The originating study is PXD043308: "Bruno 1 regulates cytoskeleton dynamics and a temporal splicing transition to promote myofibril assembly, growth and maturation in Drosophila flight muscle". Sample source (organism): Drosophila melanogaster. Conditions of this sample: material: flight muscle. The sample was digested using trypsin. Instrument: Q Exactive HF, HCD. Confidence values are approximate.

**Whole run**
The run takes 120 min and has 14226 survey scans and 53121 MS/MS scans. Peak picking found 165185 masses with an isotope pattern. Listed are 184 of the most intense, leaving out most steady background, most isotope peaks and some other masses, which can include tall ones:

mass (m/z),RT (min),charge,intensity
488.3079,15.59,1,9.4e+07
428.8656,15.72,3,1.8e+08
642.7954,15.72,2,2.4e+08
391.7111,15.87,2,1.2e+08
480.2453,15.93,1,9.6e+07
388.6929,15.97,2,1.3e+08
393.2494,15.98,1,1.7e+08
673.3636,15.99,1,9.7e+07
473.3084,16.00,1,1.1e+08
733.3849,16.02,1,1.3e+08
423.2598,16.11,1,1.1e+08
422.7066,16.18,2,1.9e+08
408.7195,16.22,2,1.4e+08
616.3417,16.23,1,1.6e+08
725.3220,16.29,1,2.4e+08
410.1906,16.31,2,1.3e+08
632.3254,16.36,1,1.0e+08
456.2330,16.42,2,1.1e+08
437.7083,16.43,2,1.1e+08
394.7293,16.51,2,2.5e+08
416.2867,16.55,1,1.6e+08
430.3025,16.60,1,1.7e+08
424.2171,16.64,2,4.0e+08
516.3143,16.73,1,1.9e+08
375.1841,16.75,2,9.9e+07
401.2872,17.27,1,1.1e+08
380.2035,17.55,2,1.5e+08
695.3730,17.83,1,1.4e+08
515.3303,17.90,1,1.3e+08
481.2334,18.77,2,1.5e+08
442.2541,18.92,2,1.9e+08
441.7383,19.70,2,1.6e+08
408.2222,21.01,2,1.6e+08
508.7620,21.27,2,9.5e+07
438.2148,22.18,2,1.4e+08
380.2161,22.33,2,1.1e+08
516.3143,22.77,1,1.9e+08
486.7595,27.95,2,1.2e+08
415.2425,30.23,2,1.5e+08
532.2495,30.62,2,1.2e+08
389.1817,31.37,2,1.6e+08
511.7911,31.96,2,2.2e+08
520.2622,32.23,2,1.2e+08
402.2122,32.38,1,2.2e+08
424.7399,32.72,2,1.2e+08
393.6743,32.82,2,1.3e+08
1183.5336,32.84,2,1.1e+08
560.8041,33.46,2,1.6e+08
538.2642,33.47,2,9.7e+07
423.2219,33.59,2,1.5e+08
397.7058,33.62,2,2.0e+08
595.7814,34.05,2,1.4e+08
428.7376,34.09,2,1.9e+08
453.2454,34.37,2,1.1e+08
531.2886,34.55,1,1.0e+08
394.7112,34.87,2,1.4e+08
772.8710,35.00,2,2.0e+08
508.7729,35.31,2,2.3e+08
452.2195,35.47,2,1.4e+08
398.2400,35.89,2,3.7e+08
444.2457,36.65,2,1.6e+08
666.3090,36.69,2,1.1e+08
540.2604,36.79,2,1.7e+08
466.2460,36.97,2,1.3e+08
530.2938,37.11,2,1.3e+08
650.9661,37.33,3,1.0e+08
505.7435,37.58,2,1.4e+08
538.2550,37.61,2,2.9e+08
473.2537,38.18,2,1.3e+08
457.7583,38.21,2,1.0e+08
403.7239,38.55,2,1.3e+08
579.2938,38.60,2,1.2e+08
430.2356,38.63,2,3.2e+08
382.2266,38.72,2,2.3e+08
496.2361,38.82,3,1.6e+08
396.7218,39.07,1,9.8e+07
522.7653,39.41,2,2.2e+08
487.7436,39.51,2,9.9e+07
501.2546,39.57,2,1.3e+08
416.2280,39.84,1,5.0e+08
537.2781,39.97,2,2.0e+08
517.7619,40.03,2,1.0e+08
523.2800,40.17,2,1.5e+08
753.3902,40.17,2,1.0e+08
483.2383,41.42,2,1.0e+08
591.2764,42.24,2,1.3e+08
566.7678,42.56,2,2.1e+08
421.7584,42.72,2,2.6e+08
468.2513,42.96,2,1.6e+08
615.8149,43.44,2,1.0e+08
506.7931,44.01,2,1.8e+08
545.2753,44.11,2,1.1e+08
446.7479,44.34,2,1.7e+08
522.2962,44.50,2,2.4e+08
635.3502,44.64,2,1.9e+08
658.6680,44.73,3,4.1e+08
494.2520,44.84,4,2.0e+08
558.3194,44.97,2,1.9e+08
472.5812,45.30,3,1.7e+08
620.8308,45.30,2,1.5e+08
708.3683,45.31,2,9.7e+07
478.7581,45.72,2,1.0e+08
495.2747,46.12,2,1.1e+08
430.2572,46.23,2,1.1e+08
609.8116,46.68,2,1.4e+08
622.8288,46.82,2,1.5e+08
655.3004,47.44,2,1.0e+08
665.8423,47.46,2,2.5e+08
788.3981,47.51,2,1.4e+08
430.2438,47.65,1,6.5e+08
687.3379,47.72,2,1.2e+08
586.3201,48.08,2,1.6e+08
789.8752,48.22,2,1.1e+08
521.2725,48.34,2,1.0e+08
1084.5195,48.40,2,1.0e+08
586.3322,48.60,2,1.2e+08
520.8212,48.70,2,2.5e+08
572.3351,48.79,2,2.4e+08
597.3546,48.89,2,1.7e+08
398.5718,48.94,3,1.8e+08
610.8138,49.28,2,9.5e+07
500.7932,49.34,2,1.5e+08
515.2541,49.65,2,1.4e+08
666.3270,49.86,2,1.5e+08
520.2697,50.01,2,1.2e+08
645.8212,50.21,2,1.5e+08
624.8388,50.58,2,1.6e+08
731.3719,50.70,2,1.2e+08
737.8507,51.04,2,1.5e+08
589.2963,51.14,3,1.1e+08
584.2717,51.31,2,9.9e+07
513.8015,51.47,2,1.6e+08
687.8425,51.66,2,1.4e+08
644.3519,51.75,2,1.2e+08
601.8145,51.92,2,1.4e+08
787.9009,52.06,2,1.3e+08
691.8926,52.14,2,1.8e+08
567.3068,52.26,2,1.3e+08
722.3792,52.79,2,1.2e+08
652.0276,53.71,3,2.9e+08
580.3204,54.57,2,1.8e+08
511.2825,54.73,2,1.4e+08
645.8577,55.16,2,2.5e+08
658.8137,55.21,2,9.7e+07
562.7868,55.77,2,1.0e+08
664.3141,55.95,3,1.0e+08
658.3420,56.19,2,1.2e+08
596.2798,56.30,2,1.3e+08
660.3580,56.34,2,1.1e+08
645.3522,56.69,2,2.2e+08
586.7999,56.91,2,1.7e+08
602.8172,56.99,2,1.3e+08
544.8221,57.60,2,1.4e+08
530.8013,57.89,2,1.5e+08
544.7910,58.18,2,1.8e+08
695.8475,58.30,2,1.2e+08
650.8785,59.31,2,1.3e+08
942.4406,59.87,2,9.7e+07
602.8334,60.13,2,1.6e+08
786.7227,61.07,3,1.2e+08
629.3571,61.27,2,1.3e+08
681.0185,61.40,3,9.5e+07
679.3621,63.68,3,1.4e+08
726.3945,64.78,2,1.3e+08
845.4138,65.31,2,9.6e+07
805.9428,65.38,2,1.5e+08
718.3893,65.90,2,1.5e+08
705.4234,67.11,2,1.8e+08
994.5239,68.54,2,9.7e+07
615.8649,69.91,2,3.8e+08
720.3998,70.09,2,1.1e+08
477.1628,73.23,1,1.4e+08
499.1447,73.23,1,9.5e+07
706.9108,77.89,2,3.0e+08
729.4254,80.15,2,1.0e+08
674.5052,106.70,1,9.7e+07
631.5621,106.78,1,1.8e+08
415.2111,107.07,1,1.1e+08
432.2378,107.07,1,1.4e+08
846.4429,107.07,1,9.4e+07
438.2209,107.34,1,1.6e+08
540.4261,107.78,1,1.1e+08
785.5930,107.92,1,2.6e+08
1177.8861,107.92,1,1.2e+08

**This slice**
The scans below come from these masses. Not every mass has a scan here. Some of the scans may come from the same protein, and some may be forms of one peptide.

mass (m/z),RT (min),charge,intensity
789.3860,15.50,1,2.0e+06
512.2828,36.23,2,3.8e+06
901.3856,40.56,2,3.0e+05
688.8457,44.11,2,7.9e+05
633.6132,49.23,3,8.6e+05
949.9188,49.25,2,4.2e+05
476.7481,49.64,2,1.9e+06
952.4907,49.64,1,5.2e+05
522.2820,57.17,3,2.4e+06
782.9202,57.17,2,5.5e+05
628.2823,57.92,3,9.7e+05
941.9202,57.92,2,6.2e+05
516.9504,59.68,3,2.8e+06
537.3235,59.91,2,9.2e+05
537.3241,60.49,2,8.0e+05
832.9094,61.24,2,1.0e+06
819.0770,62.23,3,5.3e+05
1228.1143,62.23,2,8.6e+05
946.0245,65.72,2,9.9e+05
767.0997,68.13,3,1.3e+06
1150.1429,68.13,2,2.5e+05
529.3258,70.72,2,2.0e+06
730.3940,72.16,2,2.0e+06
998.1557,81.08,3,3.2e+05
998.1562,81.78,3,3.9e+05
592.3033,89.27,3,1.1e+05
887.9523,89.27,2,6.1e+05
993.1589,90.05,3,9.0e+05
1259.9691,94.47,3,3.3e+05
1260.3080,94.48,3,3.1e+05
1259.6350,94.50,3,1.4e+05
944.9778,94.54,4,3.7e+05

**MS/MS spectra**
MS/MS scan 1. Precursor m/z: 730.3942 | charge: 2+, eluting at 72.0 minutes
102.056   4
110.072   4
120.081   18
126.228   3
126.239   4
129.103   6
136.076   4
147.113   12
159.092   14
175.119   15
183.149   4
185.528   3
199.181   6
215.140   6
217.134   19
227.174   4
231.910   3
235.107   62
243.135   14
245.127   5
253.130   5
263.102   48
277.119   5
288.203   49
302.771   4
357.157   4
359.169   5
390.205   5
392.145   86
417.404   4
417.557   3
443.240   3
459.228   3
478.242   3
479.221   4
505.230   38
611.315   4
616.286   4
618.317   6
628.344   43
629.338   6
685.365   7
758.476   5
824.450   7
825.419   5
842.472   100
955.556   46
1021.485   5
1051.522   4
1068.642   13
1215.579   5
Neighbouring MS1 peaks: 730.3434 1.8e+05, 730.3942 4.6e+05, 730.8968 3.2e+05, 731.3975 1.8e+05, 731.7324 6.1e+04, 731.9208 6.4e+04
Shortlist:
* DFELILTPQDLR: confident, 99%
From: Fatty acid synthase (FASN3, Q7PLB8)
Marked peaks:
175.12,y1
288.20,y2
628.34,y5
842.47,y7
955.56,y8
1068.64,y9
263.10,b2
392.15,b3
505.23,b4
618.32,b5
611.32,y5-NH3
235.11,a2
199.18,int LI-CO
215.14,int LT
227.17,int LI
243.14,int EL
277.12,int FE
390.21,int FEL
102.06,imm E
120.08,imm F

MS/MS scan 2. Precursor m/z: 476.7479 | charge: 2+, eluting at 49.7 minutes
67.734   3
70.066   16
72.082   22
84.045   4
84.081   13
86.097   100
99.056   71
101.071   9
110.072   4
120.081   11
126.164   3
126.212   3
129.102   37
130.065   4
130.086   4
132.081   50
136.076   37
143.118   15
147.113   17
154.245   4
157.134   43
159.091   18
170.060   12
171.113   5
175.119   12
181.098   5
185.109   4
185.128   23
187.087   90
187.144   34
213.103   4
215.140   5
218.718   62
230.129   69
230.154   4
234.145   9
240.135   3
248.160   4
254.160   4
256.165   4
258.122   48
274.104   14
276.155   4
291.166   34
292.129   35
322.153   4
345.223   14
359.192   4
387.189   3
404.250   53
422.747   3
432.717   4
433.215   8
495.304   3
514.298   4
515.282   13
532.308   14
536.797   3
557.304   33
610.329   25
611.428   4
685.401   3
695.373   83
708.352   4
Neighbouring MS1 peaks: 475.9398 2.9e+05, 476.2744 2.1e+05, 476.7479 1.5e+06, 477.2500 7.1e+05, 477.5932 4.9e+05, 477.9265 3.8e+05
Shortlist:
* AWYQLGSK: confident, 99%
From: Fatty acid synthase (FASN3, Q7PLB8)
Marked peaks:
147.11,y1
234.15,y2
291.17,y3
404.25,y4
532.31,y5
695.37,y6
258.12,b2
129.10,y1-H2O
130.09,y1-NH3
514.30,y5-H2O
515.28,y5-NH3
432.72,y7-NH3++
230.13,a2
143.12,int LG-CO
171.11,int LG
292.13,int YQ
84.05,imm Q-NH3
84.08,imm K-NH3
86.10,imm L/I
101.07,imm Q
136.08,imm Y
159.09,imm W

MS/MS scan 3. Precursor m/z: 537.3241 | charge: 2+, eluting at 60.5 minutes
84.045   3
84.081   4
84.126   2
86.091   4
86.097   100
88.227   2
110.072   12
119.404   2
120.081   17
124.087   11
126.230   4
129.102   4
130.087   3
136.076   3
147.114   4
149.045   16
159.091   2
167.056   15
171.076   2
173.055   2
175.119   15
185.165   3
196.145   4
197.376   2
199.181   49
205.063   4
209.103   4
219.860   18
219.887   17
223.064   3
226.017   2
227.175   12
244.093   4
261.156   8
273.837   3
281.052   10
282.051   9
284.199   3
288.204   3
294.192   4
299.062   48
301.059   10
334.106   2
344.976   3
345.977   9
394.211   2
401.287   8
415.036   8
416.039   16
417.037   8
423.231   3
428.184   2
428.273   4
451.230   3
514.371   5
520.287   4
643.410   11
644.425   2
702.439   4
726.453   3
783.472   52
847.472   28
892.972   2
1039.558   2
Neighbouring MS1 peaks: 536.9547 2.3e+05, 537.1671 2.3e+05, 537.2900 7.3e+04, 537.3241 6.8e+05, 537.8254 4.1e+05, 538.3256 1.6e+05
Shortlist:
* LLGM[+15.9949]ELLIR: confident, 99%
From: Fatty acid synthase (FASN3, Q7PLB8)
Marked peaks:
175.12,y1
288.20,y2
401.29,y3
514.37,y4
643.41,y5
847.47,y7
227.18,b2
284.20,b3
726.45,y6-CH4SO
783.47,y7-CH4SO
199.18,a2
334.11,int GM[+15.9949]E
84.05,imm E-H2O
86.10,imm L/I

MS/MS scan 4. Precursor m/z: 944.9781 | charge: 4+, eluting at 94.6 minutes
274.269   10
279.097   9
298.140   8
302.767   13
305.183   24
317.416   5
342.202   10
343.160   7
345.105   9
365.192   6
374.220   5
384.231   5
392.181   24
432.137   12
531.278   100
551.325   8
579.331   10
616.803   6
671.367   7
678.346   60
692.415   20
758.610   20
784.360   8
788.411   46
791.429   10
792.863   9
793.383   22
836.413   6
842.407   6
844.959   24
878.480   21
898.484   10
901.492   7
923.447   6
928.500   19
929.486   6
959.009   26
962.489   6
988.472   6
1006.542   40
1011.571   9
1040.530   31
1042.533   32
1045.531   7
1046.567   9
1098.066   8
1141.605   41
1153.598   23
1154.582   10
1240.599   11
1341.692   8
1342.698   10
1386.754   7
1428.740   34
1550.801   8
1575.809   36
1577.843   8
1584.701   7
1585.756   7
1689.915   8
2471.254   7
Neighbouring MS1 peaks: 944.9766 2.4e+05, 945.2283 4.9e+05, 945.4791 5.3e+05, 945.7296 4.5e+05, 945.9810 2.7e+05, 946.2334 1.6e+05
Shortlist:
* LTNLHLGEQFSDNDLYDLLFSSIVNHIFPEASK: confident, 99%
From: Fatty acid synthase (FASN3, Q7PLB8)
Marked peaks:
305.18,y3
531.28,y5
678.35,y6
791.43,y7
928.50,y8
1042.53,y9
1141.61,y10
1341.69,y12
671.37,y12++
1428.74,y13
1575.81,y14
788.41,y14++
844.96,y15++
901.49,y16++
959.01,y17++
1040.53,y18++
1154.58,y20++
579.33,b5
692.42,b6
878.48,b8
1006.54,b9
1153.60,b10
1584.70,b14
792.86,b14++
988.47,b17++
784.36,b14-NH3++
279.10,int YD
298.14,int PEA
342.20,int DLL
343.16,int NDL
345.11,int DND
365.19,int NLH
392.18,int DLY
432.14,int SDND
1342.70,y12 isotope

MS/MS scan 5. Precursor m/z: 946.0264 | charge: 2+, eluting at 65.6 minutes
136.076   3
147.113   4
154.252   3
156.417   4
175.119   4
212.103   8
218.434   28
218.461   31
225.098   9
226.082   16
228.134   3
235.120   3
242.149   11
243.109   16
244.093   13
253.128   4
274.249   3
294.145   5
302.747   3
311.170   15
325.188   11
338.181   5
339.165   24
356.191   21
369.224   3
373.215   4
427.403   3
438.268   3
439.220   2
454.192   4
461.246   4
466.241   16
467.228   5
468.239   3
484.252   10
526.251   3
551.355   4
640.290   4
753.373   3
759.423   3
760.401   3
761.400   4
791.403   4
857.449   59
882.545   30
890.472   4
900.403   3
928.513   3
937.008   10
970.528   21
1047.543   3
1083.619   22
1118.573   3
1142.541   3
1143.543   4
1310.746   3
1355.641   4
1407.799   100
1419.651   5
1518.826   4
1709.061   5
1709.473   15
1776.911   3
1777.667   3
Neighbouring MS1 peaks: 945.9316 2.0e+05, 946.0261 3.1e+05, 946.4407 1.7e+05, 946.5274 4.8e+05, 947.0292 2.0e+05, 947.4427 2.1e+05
Shortlist:
* QNLQPNIIIPGLEGTAGR: confident, 99%
From: Fatty acid synthase (FASN3, Q7PLB8)
Marked peaks:
175.12,y1
461.25,y5
760.40,y8
857.45,y9
970.53,y10
1083.62,y11
1310.75,y13
1407.80,y14
243.11,b2
356.19,b3
484.25,b4
1518.83,y15-NH3
759.42,y15-H2O++
225.10,b2-H2O
226.08,b2-NH3
338.18,b3-H2O
339.17,b3-NH3
466.24,b4-H2O
467.23,b4-NH3
791.40,b7-NH3
937.01,prec-H2O++
212.10,int PN
228.13,int NL
242.15,int LQ
325.19,int PNI
438.27,int PNII
551.36,int PNIII

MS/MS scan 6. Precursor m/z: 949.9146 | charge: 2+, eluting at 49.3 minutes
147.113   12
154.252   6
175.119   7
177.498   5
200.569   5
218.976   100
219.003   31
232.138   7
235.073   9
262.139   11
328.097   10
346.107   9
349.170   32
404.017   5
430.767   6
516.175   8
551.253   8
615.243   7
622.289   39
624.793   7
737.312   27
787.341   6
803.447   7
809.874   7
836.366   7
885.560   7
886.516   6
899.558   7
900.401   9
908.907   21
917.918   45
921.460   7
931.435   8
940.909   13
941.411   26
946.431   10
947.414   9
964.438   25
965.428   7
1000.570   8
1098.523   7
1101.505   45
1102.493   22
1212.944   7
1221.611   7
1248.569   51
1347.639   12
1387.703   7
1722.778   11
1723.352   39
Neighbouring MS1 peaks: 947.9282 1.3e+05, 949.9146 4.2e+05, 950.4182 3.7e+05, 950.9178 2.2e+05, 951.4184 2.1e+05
Shortlist:
* ESM[+15.9949]STVFHQVDC[+57.0215]LSDK: confident, 99%
From: Fatty acid synthase (FASN3, Q7PLB8)
Marked peaks:
147.11,y1
262.14,y2
349.17,y3
622.29,y5
737.31,y6
964.44,y8
1101.51,y9
551.25,y9++
1248.57,y10
624.79,y10++
1347.64,y11
946.43,y8-H2O
947.41,y8-NH3
346.11,b3-H2O
1098.52,b10-CH4SO
917.92,prec-CH4SO++
940.91,prec-H2O++
941.41,prec-NH3++
235.07,int SM[+15.9949]

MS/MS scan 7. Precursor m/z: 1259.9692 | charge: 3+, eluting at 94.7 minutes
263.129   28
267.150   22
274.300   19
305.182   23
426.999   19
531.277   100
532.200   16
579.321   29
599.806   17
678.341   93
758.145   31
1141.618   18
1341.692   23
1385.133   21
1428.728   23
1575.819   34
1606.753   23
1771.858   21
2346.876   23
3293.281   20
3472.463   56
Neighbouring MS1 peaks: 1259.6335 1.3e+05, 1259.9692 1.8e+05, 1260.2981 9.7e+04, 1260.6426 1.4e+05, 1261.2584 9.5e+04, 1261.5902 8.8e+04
Shortlist:
* LTNLHLGEQFSDNDLYDLLFSSIVNHIFPEASK picked at isotope +1: fairly confident, 85%
* something else: doubtful, 15%
From: Fatty acid synthase (FASN3, Q7PLB8)
Marked peaks:
305.18,y3
531.28,y5
678.34,y6
1141.62,y10
1341.69,y12
1428.73,y13
1575.82,y14
579.32,b5

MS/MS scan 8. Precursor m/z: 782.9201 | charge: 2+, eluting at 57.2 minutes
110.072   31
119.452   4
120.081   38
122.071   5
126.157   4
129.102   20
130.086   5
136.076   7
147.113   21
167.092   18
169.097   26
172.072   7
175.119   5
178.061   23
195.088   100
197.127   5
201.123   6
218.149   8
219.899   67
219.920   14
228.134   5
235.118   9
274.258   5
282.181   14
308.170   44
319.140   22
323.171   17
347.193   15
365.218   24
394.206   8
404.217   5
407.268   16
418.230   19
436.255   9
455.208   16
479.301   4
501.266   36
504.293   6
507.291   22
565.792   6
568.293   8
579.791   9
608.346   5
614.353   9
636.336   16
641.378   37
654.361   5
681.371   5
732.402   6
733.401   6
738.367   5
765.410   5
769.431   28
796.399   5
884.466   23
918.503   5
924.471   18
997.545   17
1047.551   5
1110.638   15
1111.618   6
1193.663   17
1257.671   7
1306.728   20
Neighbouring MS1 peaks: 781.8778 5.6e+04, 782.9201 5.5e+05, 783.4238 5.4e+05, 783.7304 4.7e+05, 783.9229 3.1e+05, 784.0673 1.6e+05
Shortlist:
* GHLM[+15.9949]LLDGAPHFLK: confident, 99%
From: Fatty acid synthase (FASN3, Q7PLB8)
Marked peaks:
147.11,y1
407.27,y3
641.38,y5
769.43,y7
884.47,y8
997.55,y9
1110.64,y10
1257.67,y11
195.09,b2
308.17,b3
455.21,b4
568.29,b5
681.37,b6
796.40,b7
924.47,b9
579.79,b11++
129.10,y1-H2O
130.09,y1-NH3
1193.66,y11-CH4SO
504.29,b5-CH4SO
732.40,b7-CH4SO
167.09,a2
169.10,int AP
235.12,int PH
110.07,imm H
120.08,imm F

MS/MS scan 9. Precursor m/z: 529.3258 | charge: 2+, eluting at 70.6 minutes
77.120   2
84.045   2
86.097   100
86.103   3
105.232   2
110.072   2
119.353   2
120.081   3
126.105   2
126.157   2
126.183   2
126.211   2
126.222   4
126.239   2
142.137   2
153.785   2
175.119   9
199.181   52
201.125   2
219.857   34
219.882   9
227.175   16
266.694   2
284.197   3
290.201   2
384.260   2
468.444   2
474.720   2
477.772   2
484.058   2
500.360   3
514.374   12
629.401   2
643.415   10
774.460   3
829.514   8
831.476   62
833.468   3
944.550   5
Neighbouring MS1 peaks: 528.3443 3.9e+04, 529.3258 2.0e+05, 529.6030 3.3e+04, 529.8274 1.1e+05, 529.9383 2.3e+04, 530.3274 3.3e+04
Compared with scan 3, this peptide measures about 16.00 Da lighter. Shared peaks include that scan's b2, b3, y1, y4 and y5. Moved by the same mass: scan 3's y7 to 831.48.
Shortlist:
* LLGMELLIR: confident, 99%
From: Fatty acid synthase (FASN3, Q7PLB8)
Marked peaks:
175.12,y1
514.37,y4
643.42,y5
774.46,y6
831.48,y7
944.55,y8
227.18,b2
284.20,b3
384.26,y3-NH3
199.18,a2
84.05,imm E-H2O
86.10,imm L/I

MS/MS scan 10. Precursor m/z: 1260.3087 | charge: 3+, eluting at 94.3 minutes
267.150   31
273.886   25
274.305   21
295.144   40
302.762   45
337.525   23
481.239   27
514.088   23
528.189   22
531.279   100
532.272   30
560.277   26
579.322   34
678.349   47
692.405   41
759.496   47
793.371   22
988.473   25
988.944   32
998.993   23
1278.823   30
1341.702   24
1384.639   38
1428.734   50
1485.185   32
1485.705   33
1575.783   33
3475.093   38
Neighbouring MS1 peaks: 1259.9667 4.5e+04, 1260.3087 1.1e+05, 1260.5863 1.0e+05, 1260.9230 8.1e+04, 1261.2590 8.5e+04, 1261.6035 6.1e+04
Shortlist:
* LTNLHLGEQFSDNDLYDLLFSSIVNHIFPEASK picked at isotope +2: tentative, 45%
* LTNLHLGEQFSDN[+0.9840]DLYDLLFSSIVNHIFPEASK picked at isotope +1: doubtful, 15%
* something else: tentative, 40%
The 1 Da shift has two readings: isotope or deamidation.
From: Fatty acid synthase (FASN3, Q7PLB8), if the peptide is right
Marked peaks (first sequence):
531.28,y5
678.35,y6
1341.70,y12
1428.73,y13
1575.78,y14
579.32,b5
692.41,b6
988.47,b17++
1485.19,b26-NH3++

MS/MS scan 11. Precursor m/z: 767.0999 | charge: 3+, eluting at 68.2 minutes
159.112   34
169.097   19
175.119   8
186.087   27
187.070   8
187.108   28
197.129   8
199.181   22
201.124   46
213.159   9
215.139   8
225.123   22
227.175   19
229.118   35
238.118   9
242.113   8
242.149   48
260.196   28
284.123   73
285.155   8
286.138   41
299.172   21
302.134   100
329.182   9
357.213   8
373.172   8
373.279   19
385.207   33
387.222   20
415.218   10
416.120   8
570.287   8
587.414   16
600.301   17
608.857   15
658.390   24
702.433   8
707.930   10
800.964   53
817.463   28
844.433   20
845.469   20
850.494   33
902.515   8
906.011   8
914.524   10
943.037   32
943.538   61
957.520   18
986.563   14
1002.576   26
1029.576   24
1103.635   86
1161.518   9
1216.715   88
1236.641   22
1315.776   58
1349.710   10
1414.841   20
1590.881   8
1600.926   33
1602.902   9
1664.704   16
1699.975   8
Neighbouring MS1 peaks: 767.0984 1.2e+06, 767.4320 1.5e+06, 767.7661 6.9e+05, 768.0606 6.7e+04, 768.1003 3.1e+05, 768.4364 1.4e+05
Shortlist:
* LQSPAIVLQLHQFAHLENLK: fairly confident, 90%
From: Fatty acid synthase (FASN3, Q7PLB8)
Marked peaks:
260.20,y2
1236.64,y10
1349.71,y11
1590.88,y13
845.47,y14++
1029.58,y18++
242.15,b2
329.18,b3
357.21,y3-NH3
225.12,b2-NH3

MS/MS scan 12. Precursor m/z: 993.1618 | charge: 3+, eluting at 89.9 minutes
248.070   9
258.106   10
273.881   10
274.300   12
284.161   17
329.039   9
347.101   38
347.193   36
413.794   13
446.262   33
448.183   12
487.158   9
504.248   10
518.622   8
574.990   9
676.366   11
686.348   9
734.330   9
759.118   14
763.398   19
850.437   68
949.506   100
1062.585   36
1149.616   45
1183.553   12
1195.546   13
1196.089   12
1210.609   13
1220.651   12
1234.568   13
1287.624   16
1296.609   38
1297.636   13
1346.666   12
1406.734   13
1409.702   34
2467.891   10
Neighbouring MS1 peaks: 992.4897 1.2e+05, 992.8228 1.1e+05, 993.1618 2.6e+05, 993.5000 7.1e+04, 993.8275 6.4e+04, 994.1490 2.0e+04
Shortlist:
* ISSC[+57.0215]IQELDHLLC[+57.0215]ADASIVSSMVVAEK picked at isotope +2: confident, 99%
From: Fatty acid synthase (FASN3, Q7PLB8)
Marked peaks:
347.19,y3
446.26,y4
676.37,y6
763.40,y7
850.44,y8
949.51,y9
1062.59,y10
1149.62,y11
1220.65,y12
1406.73,y14
448.18,b4
1183.55,b10
1296.61,b11
1409.70,b12
248.07,int SC[+57.0215]
258.11,int QE
347.10,int C[+57.0215]AD

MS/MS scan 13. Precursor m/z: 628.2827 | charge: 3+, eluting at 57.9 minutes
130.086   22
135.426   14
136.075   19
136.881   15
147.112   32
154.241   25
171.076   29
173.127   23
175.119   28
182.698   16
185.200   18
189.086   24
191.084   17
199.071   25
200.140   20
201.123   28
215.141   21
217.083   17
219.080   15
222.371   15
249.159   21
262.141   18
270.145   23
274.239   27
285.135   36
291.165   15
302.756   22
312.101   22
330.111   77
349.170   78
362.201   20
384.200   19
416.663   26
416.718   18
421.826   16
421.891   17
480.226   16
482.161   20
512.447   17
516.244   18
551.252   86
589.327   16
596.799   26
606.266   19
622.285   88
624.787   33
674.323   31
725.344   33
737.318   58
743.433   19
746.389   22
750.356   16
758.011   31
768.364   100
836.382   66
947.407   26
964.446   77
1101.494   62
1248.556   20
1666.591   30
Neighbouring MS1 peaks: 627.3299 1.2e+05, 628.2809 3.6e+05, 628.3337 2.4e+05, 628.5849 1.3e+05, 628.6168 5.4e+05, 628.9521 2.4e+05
Against scan 6, the neutral mass is about 15.99 Da lighter. The peaks in common include scan 6's y3, y5, y6, y8, y9, y9++, y10 and y10++.
Shortlist:
* ESMSTVFHQVDC[+57.0215]LSDK: confident, 99%
From: Fatty acid synthase (FASN3, Q7PLB8)
Marked peaks:
147.11,y1
262.14,y2
349.17,y3
622.29,y5
737.32,y6
836.38,y7
964.45,y8
1101.49,y9
551.25,y9++
1248.56,y10
624.79,y10++
674.32,y11++
768.36,y13++
217.08,b2
130.09,y1-NH3
947.41,y8-NH3
199.07,b2-H2O
330.11,b3-H2O
189.09,a2
173.13,int TV-CO
191.08,int SM-CO
201.12,int TV
219.08,int SM
285.14,int FH
384.20,int VFH

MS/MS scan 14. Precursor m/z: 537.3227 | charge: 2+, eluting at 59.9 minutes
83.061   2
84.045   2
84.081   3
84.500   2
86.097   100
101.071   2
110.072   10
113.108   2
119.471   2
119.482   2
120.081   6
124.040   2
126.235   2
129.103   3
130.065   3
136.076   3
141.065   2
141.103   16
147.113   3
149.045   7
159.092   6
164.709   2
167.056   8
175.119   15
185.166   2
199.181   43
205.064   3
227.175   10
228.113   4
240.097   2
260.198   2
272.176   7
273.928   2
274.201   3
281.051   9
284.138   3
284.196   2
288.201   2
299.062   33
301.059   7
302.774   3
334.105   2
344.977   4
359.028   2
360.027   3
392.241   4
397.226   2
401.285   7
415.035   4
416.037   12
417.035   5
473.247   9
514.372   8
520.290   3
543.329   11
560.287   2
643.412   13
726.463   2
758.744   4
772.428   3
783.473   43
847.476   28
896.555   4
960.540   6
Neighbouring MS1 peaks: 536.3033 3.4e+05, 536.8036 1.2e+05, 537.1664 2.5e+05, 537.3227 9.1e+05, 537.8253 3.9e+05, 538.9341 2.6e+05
Same precursor as scan 3. Shared peaks include that scan's b2, b3, y1, y2, y3, y4, y5 and y7.
Shortlist:
* LLGM[+15.9949]ELLIR: confident, 99%
From: Fatty acid synthase (FASN3, Q7PLB8)
Marked peaks:
175.12,y1
288.20,y2
401.29,y3
514.37,y4
643.41,y5
847.48,y7
960.54,y8
227.18,b2
284.20,b3
772.43,y6-H2O
783.47,y7-CH4SO
896.56,y8-CH4SO
199.18,a2
205.06,int GM[+15.9949]
334.11,int GM[+15.9949]E
84.05,imm E-H2O
86.10,imm L/I

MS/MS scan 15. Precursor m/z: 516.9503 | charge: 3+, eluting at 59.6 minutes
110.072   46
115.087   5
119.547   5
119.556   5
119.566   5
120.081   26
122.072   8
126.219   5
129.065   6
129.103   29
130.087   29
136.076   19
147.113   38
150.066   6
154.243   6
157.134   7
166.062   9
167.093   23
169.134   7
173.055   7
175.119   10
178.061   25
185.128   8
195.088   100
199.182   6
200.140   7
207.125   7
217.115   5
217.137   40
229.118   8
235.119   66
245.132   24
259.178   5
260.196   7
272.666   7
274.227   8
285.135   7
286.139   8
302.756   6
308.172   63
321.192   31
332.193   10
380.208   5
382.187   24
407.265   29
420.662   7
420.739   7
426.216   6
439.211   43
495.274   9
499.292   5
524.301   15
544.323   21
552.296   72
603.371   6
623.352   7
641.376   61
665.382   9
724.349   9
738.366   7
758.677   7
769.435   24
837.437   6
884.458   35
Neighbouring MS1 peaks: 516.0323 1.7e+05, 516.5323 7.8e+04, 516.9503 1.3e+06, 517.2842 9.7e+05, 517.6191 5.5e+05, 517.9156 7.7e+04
Relative to scan 8, this peptide measures about 16.00 Da lighter. Shared peaks include scan 8's b2, b3, y1, y3, y5, y7 and y8. Moved by the same mass: scan 8's b4 to 439.21, b5 to 552.30, b6 to 665.38.
Shortlist:
* GHLMLLDGAPHFLK: confident, 99%
From: Fatty acid synthase (FASN3, Q7PLB8)
Marked peaks:
147.11,y1
260.20,y2
407.27,y3
544.32,y4
272.67,y4++
641.38,y5
321.19,y5++
769.44,y7
884.46,y8
195.09,b2
308.17,b3
439.21,b4
552.30,b5
665.38,b6
837.44,b8
129.10,y1-H2O
130.09,y1-NH3
167.09,a2
524.30,a5
129.07,int GA
173.06,int DG
207.13,int PH-CO
217.14,int LM-CO
229.12,int LD
235.12,int PH
245.13,int LM
285.14,int HF
286.14,int LDG
382.19,int PHF
495.27,int HLML
110.07,imm H
120.08,imm F

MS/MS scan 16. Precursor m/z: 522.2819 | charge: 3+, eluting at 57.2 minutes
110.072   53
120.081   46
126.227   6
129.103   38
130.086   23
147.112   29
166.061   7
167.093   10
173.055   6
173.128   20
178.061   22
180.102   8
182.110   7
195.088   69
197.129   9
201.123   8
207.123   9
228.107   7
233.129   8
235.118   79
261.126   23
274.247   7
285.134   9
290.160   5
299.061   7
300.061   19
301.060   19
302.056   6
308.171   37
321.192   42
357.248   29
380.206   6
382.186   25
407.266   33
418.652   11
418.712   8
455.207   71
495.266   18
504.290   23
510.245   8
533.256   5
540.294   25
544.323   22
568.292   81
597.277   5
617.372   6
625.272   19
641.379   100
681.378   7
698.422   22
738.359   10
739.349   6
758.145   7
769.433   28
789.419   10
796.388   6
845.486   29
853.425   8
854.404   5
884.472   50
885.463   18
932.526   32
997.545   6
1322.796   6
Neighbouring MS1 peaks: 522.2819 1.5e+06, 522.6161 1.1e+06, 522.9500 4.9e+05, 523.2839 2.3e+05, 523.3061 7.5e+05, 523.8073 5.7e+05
The same neutral mass as scan 8, at another charge and at about the same time. Shared peaks include that scan's b5, b6, y1, y3, y5, y7, y8 and y9.
Shortlist:
* GHLM[+15.9949]LLDGAPHFLK: confident, 99%
From: Fatty acid synthase (FASN3, Q7PLB8)
Marked peaks:
147.11,y1
407.27,y3
544.32,y4
641.38,y5
321.19,y5++
769.43,y7
884.47,y8
997.55,y9
195.09,b2
308.17,b3
455.21,b4
228.11,b4++
568.29,b5
681.38,b6
853.43,b8
129.10,y1-H2O
130.09,y1-NH3
290.16,b3-H2O
504.29,b5-CH4SO
167.09,a2
540.29,a5
173.06,int DG
207.12,int PH-CO
235.12,int PH
261.13,int LM[+15.9949]
285.13,int HF
382.19,int PHF
110.07,imm H
120.08,imm F

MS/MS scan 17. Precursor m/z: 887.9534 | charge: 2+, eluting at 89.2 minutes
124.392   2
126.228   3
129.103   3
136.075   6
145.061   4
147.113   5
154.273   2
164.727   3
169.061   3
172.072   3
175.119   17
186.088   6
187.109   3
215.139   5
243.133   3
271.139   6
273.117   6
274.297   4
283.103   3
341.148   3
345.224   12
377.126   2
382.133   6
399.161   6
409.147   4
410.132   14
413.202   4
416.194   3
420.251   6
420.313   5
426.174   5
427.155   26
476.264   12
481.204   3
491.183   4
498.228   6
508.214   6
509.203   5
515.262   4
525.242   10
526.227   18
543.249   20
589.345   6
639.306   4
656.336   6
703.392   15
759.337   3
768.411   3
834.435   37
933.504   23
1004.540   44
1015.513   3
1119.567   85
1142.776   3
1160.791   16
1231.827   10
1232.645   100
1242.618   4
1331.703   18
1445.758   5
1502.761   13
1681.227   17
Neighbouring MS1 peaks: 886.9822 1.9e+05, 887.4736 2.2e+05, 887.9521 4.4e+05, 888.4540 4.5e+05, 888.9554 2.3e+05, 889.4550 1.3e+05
Shortlist:
* SGQGNVIDAVMNIMGIR: confident, 99%
From: Fatty acid synthase (FASN3, Q7PLB8)
Marked peaks:
175.12,y1
345.22,y3
476.26,y4
589.35,y5
703.39,y6
834.44,y7
933.50,y8
1004.54,y9
1119.57,y10
1232.65,y11
1331.70,y12
1445.76,y13
1502.76,y14
145.06,b2
273.12,b3
543.25,b6
656.34,b7
426.17,b5-H2O
427.16,b5-NH3
525.24,b6-H2O
526.23,b6-NH3
639.31,b7-NH3
172.07,int GN
186.09,int GQ
271.14,int GNV
416.19,int AVMN

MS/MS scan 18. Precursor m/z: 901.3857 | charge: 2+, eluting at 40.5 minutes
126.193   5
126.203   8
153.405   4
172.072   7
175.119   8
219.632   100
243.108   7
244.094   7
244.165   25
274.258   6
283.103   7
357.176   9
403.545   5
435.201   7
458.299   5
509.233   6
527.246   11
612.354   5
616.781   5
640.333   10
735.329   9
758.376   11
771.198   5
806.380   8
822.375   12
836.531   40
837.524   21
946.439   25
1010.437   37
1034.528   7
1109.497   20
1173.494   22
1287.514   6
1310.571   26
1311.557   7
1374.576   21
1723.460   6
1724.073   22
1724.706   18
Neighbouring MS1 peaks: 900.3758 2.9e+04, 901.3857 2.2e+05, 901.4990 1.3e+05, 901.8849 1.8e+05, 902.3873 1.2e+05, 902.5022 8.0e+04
Shortlist:
* GNAGQSNYGM[+15.9949]ANSVMER: fairly confident, 90%
* GNAGQSNYGMANSVM[+15.9949]ER: doubtful, 5%
The fragments leave the site open.
From: Fatty acid synthase (FASN3, Q7PLB8)
Marked peaks (first sequence):
175.12,y1
435.20,y3
806.38,y7
1010.44,y9
1173.49,y10
1374.58,y12
172.07,b2
243.11,b3
946.44,y9-CH4SO
1109.50,y10-CH4SO
1310.57,y12-CH4SO
283.10,b4-NH3

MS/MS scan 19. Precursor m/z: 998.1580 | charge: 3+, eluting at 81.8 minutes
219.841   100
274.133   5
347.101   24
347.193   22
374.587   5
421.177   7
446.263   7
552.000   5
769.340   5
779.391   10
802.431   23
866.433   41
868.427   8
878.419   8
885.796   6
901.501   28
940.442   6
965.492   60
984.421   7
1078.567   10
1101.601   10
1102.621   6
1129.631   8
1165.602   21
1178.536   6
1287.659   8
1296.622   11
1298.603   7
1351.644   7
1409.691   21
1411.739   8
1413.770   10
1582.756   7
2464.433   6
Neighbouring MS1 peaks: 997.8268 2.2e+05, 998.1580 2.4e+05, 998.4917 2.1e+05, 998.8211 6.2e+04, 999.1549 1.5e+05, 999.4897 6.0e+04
Shortlist:
* ISSC[+57.0215]IQELDHLLC[+57.0215]ADASIVSSM[+15.9949]VVAEK picked at isotope +1: fairly confident, 90%
From: Fatty acid synthase (FASN3, Q7PLB8)
Marked peaks:
347.19,y3
446.26,y4
779.39,y7
866.43,y8
965.49,y9
1078.57,y10
1165.60,y11
1582.76,y15
1296.62,b11
1409.69,b12
878.42,b15++
802.43,y8-CH4SO
901.50,y9-CH4SO
347.10,int C[+57.0215]AD
421.18,int VSSM[+15.9949]

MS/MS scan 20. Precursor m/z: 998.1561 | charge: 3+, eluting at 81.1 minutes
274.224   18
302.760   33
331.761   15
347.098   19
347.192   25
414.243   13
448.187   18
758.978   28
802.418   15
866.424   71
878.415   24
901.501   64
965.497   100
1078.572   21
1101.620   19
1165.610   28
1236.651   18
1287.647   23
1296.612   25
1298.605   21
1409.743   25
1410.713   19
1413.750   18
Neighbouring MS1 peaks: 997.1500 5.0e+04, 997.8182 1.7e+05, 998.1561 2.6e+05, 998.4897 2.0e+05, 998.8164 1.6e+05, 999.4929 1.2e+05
Shortlist:
* ISSC[+57.0215]IQELDHLLC[+57.0215]ADASIVSSM[+15.9949]VVAEK picked at isotope +1: fairly confident, 90%
From: Fatty acid synthase (FASN3, Q7PLB8)
Marked peaks:
347.19,y3
866.42,y8
965.50,y9
1078.57,y10
1165.61,y11
1236.65,y12
448.19,b4
1296.61,b11
878.42,b15++
901.50,y9-CH4SO
1101.62,y11-CH4SO

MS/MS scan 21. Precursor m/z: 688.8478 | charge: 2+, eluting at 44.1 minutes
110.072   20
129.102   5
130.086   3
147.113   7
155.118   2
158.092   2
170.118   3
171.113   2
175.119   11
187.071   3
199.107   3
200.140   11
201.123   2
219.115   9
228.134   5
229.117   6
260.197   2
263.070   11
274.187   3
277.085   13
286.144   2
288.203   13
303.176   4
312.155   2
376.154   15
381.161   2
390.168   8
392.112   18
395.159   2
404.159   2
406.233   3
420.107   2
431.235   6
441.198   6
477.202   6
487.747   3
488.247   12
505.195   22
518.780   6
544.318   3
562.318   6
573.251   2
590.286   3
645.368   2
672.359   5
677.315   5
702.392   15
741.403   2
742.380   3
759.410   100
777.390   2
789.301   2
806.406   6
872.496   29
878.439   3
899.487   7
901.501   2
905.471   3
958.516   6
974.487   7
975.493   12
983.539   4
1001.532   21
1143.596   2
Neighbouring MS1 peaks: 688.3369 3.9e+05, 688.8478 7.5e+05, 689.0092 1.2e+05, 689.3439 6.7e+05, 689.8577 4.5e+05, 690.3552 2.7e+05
Shortlist:
* IDM[+15.9949]EIGGTLQQR: confident, 99%
From: Fatty acid synthase (FASN3, Q7PLB8)
Marked peaks:
175.12,y1
303.18,y2
431.24,y3
544.32,y4
645.37,y5
702.39,y6
759.41,y7
872.50,y8
1001.53,y9
229.12,b2
376.15,b3
505.20,b4
158.09,y1-NH3
741.40,y7-H2O
742.38,y7-NH3
312.16,b3-CH4SO
441.20,b4-CH4SO
201.12,a2
477.20,a4
171.11,int IG
228.13,int IGG
263.07,int DM[+15.9949]
277.09,int M[+15.9949]E
390.17,int M[+15.9949]EI
392.11,int DM[+15.9949]E

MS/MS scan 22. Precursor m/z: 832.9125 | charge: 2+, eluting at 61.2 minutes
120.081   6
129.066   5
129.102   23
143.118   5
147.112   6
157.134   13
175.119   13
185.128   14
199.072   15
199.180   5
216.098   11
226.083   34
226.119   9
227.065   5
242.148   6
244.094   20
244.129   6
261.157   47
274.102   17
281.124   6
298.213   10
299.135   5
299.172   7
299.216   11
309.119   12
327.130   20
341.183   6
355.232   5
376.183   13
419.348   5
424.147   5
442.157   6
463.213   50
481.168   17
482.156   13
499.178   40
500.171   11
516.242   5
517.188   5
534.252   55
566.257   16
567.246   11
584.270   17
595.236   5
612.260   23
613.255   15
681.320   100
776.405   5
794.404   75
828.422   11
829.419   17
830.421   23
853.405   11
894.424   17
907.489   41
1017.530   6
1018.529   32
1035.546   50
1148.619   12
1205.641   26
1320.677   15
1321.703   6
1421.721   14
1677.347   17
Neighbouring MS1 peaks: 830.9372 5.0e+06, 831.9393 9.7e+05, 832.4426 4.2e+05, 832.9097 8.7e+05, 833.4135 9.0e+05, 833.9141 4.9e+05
Shortlist:
* ENTDGIQIIFASDNK: confident, 99%
From: Fatty acid synthase (FASN3, Q7PLB8)
Marked peaks:
147.11,y1
261.16,y2
376.18,y3
463.21,y4
534.25,y5
681.32,y6
794.40,y7
907.49,y8
1035.55,y9
1148.62,y10
1205.64,y11
1320.68,y12
1421.72,y13
244.09,b2
517.19,b5
129.10,y1-H2O
244.13,y2-NH3
516.24,y5-H2O
1017.53,y9-H2O
1018.53,y9-NH3
226.08,b2-H2O
227.07,b2-NH3
327.13,b3-H2O
442.16,b4-H2O
499.18,b5-H2O
612.26,b6-H2O
853.41,b8-H2O
216.10,a2
242.15,int IQ
274.10,int TDG
299.17,int GIQ
355.23,int IQI
120.08,imm F

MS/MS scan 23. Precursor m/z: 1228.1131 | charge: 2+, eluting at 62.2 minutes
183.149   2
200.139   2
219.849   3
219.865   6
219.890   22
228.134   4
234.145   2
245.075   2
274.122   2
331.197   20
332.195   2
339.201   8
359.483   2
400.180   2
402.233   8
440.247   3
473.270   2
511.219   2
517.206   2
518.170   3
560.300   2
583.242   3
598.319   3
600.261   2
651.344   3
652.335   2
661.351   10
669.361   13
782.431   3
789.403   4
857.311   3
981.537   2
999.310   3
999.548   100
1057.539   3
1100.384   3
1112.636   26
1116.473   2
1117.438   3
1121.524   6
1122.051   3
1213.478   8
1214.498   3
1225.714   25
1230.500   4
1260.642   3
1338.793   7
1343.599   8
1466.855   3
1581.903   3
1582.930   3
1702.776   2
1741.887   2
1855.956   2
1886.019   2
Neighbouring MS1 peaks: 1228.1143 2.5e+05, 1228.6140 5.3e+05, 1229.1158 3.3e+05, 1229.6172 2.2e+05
Shortlist:
* NLGDEANC[+57.0215]DQIIIPLQTSAAPSK: confident, 99%
From: Fatty acid synthase (FASN3, Q7PLB8)
Marked peaks:
234.15,y2
331.20,y3
402.23,y4
473.27,y5
560.30,y6
661.35,y7
789.40,y8
999.55,y10
1112.64,y11
1225.71,y12
1338.79,y13
1466.86,y14
1581.90,y15
1741.89,y16
1855.96,y17
228.13,b2
400.18,b4
600.26,b6
1117.44,b10
1230.50,b11
1343.60,b12
981.54,y10-H2O
782.43,y15-H2O++
511.22,b5-H2O
583.24,b6-NH3
857.31,b8-NH3
1100.38,b10-NH3
1213.48,b11-NH3
200.14,a2
245.08,int DE
339.20,int PLQ
440.25,int PLQT
517.21,int C[+57.0215]DQI
598.32,int PLQTSA

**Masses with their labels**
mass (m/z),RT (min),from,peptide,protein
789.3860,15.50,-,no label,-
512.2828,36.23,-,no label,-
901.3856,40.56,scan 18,GNAGQSNYGM[+15.9949]ANSVMER (site uncertain),FASN3
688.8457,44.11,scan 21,IDM[+15.9949]EIGGTLQQR,FASN3
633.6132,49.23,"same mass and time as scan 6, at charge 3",ESM[+15.9949]STVFHQVDC[+57.0215]LSDK,FASN3
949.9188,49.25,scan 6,ESM[+15.9949]STVFHQVDC[+57.0215]LSDK,FASN3
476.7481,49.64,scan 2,AWYQLGSK,FASN3
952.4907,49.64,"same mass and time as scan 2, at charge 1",AWYQLGSK,FASN3
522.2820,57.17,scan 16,GHLM[+15.9949]LLDGAPHFLK,FASN3
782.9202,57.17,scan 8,GHLM[+15.9949]LLDGAPHFLK,FASN3
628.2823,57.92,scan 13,ESMSTVFHQVDC[+57.0215]LSDK,FASN3
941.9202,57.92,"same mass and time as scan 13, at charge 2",ESMSTVFHQVDC[+57.0215]LSDK,FASN3
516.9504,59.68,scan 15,GHLMLLDGAPHFLK,FASN3
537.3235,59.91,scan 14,LLGM[+15.9949]ELLIR,FASN3
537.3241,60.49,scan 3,LLGM[+15.9949]ELLIR,FASN3
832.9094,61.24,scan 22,ENTDGIQIIFASDNK,FASN3
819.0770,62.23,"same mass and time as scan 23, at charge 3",NLGDEANC[+57.0215]DQIIIPLQTSAAPSK,FASN3
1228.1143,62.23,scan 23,NLGDEANC[+57.0215]DQIIIPLQTSAAPSK,FASN3
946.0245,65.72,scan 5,QNLQPNIIIPGLEGTAGR,FASN3
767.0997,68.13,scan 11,LQSPAIVLQLHQFAHLENLK,FASN3
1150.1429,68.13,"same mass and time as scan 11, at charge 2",LQSPAIVLQLHQFAHLENLK,FASN3
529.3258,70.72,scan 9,LLGMELLIR,FASN3
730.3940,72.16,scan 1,DFELILTPQDLR,FASN3
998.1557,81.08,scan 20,ISSC[+57.0215]IQELDHLLC[+57.0215]ADASIVSSM[+15.9949]VVAEK picked at isotope +1,FASN3
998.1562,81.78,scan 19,ISSC[+57.0215]IQELDHLLC[+57.0215]ADASIVSSM[+15.9949]VVAEK picked at isotope +1,FASN3
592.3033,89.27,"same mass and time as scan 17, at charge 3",SGQGNVIDAVMNIMGIR,FASN3
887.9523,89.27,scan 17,SGQGNVIDAVMNIMGIR,FASN3
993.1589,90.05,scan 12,ISSC[+57.0215]IQELDHLLC[+57.0215]ADASIVSSMVVAEK picked at isotope +2,FASN3
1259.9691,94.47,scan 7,LTNLHLGEQFSDNDLYDLLFSSIVNHIFPEASK picked at isotope +1,FASN3
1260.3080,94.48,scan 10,LTNLHLGEQFSDNDLYDLLFSSIVNHIFPEASK picked at isotope +2 (only a guess),"FASN3, if the peptide is right"
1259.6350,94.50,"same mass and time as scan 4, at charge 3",LTNLHLGEQFSDNDLYDLLFSSIVNHIFPEASK,FASN3
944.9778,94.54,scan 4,LTNLHLGEQFSDNDLYDLLFSSIVNHIFPEASK,FASN3

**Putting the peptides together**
- Scans 1, 2, 3, 4, 5, 6, 7, 8, 9, 11, 12, 13, 14, 15, 16, 17, 18, 19, 20, 21, 22 and 23: 14 peptides of Fatty acid synthase (FASN3, Q7PLB8). These scans cover residues 1902-1918, 1952-1990, 1995-2011, 2042-2053, 2070-2162, 2208-2221 and 2223-2271 of its 2394 residues. Scan 10 may belong here too.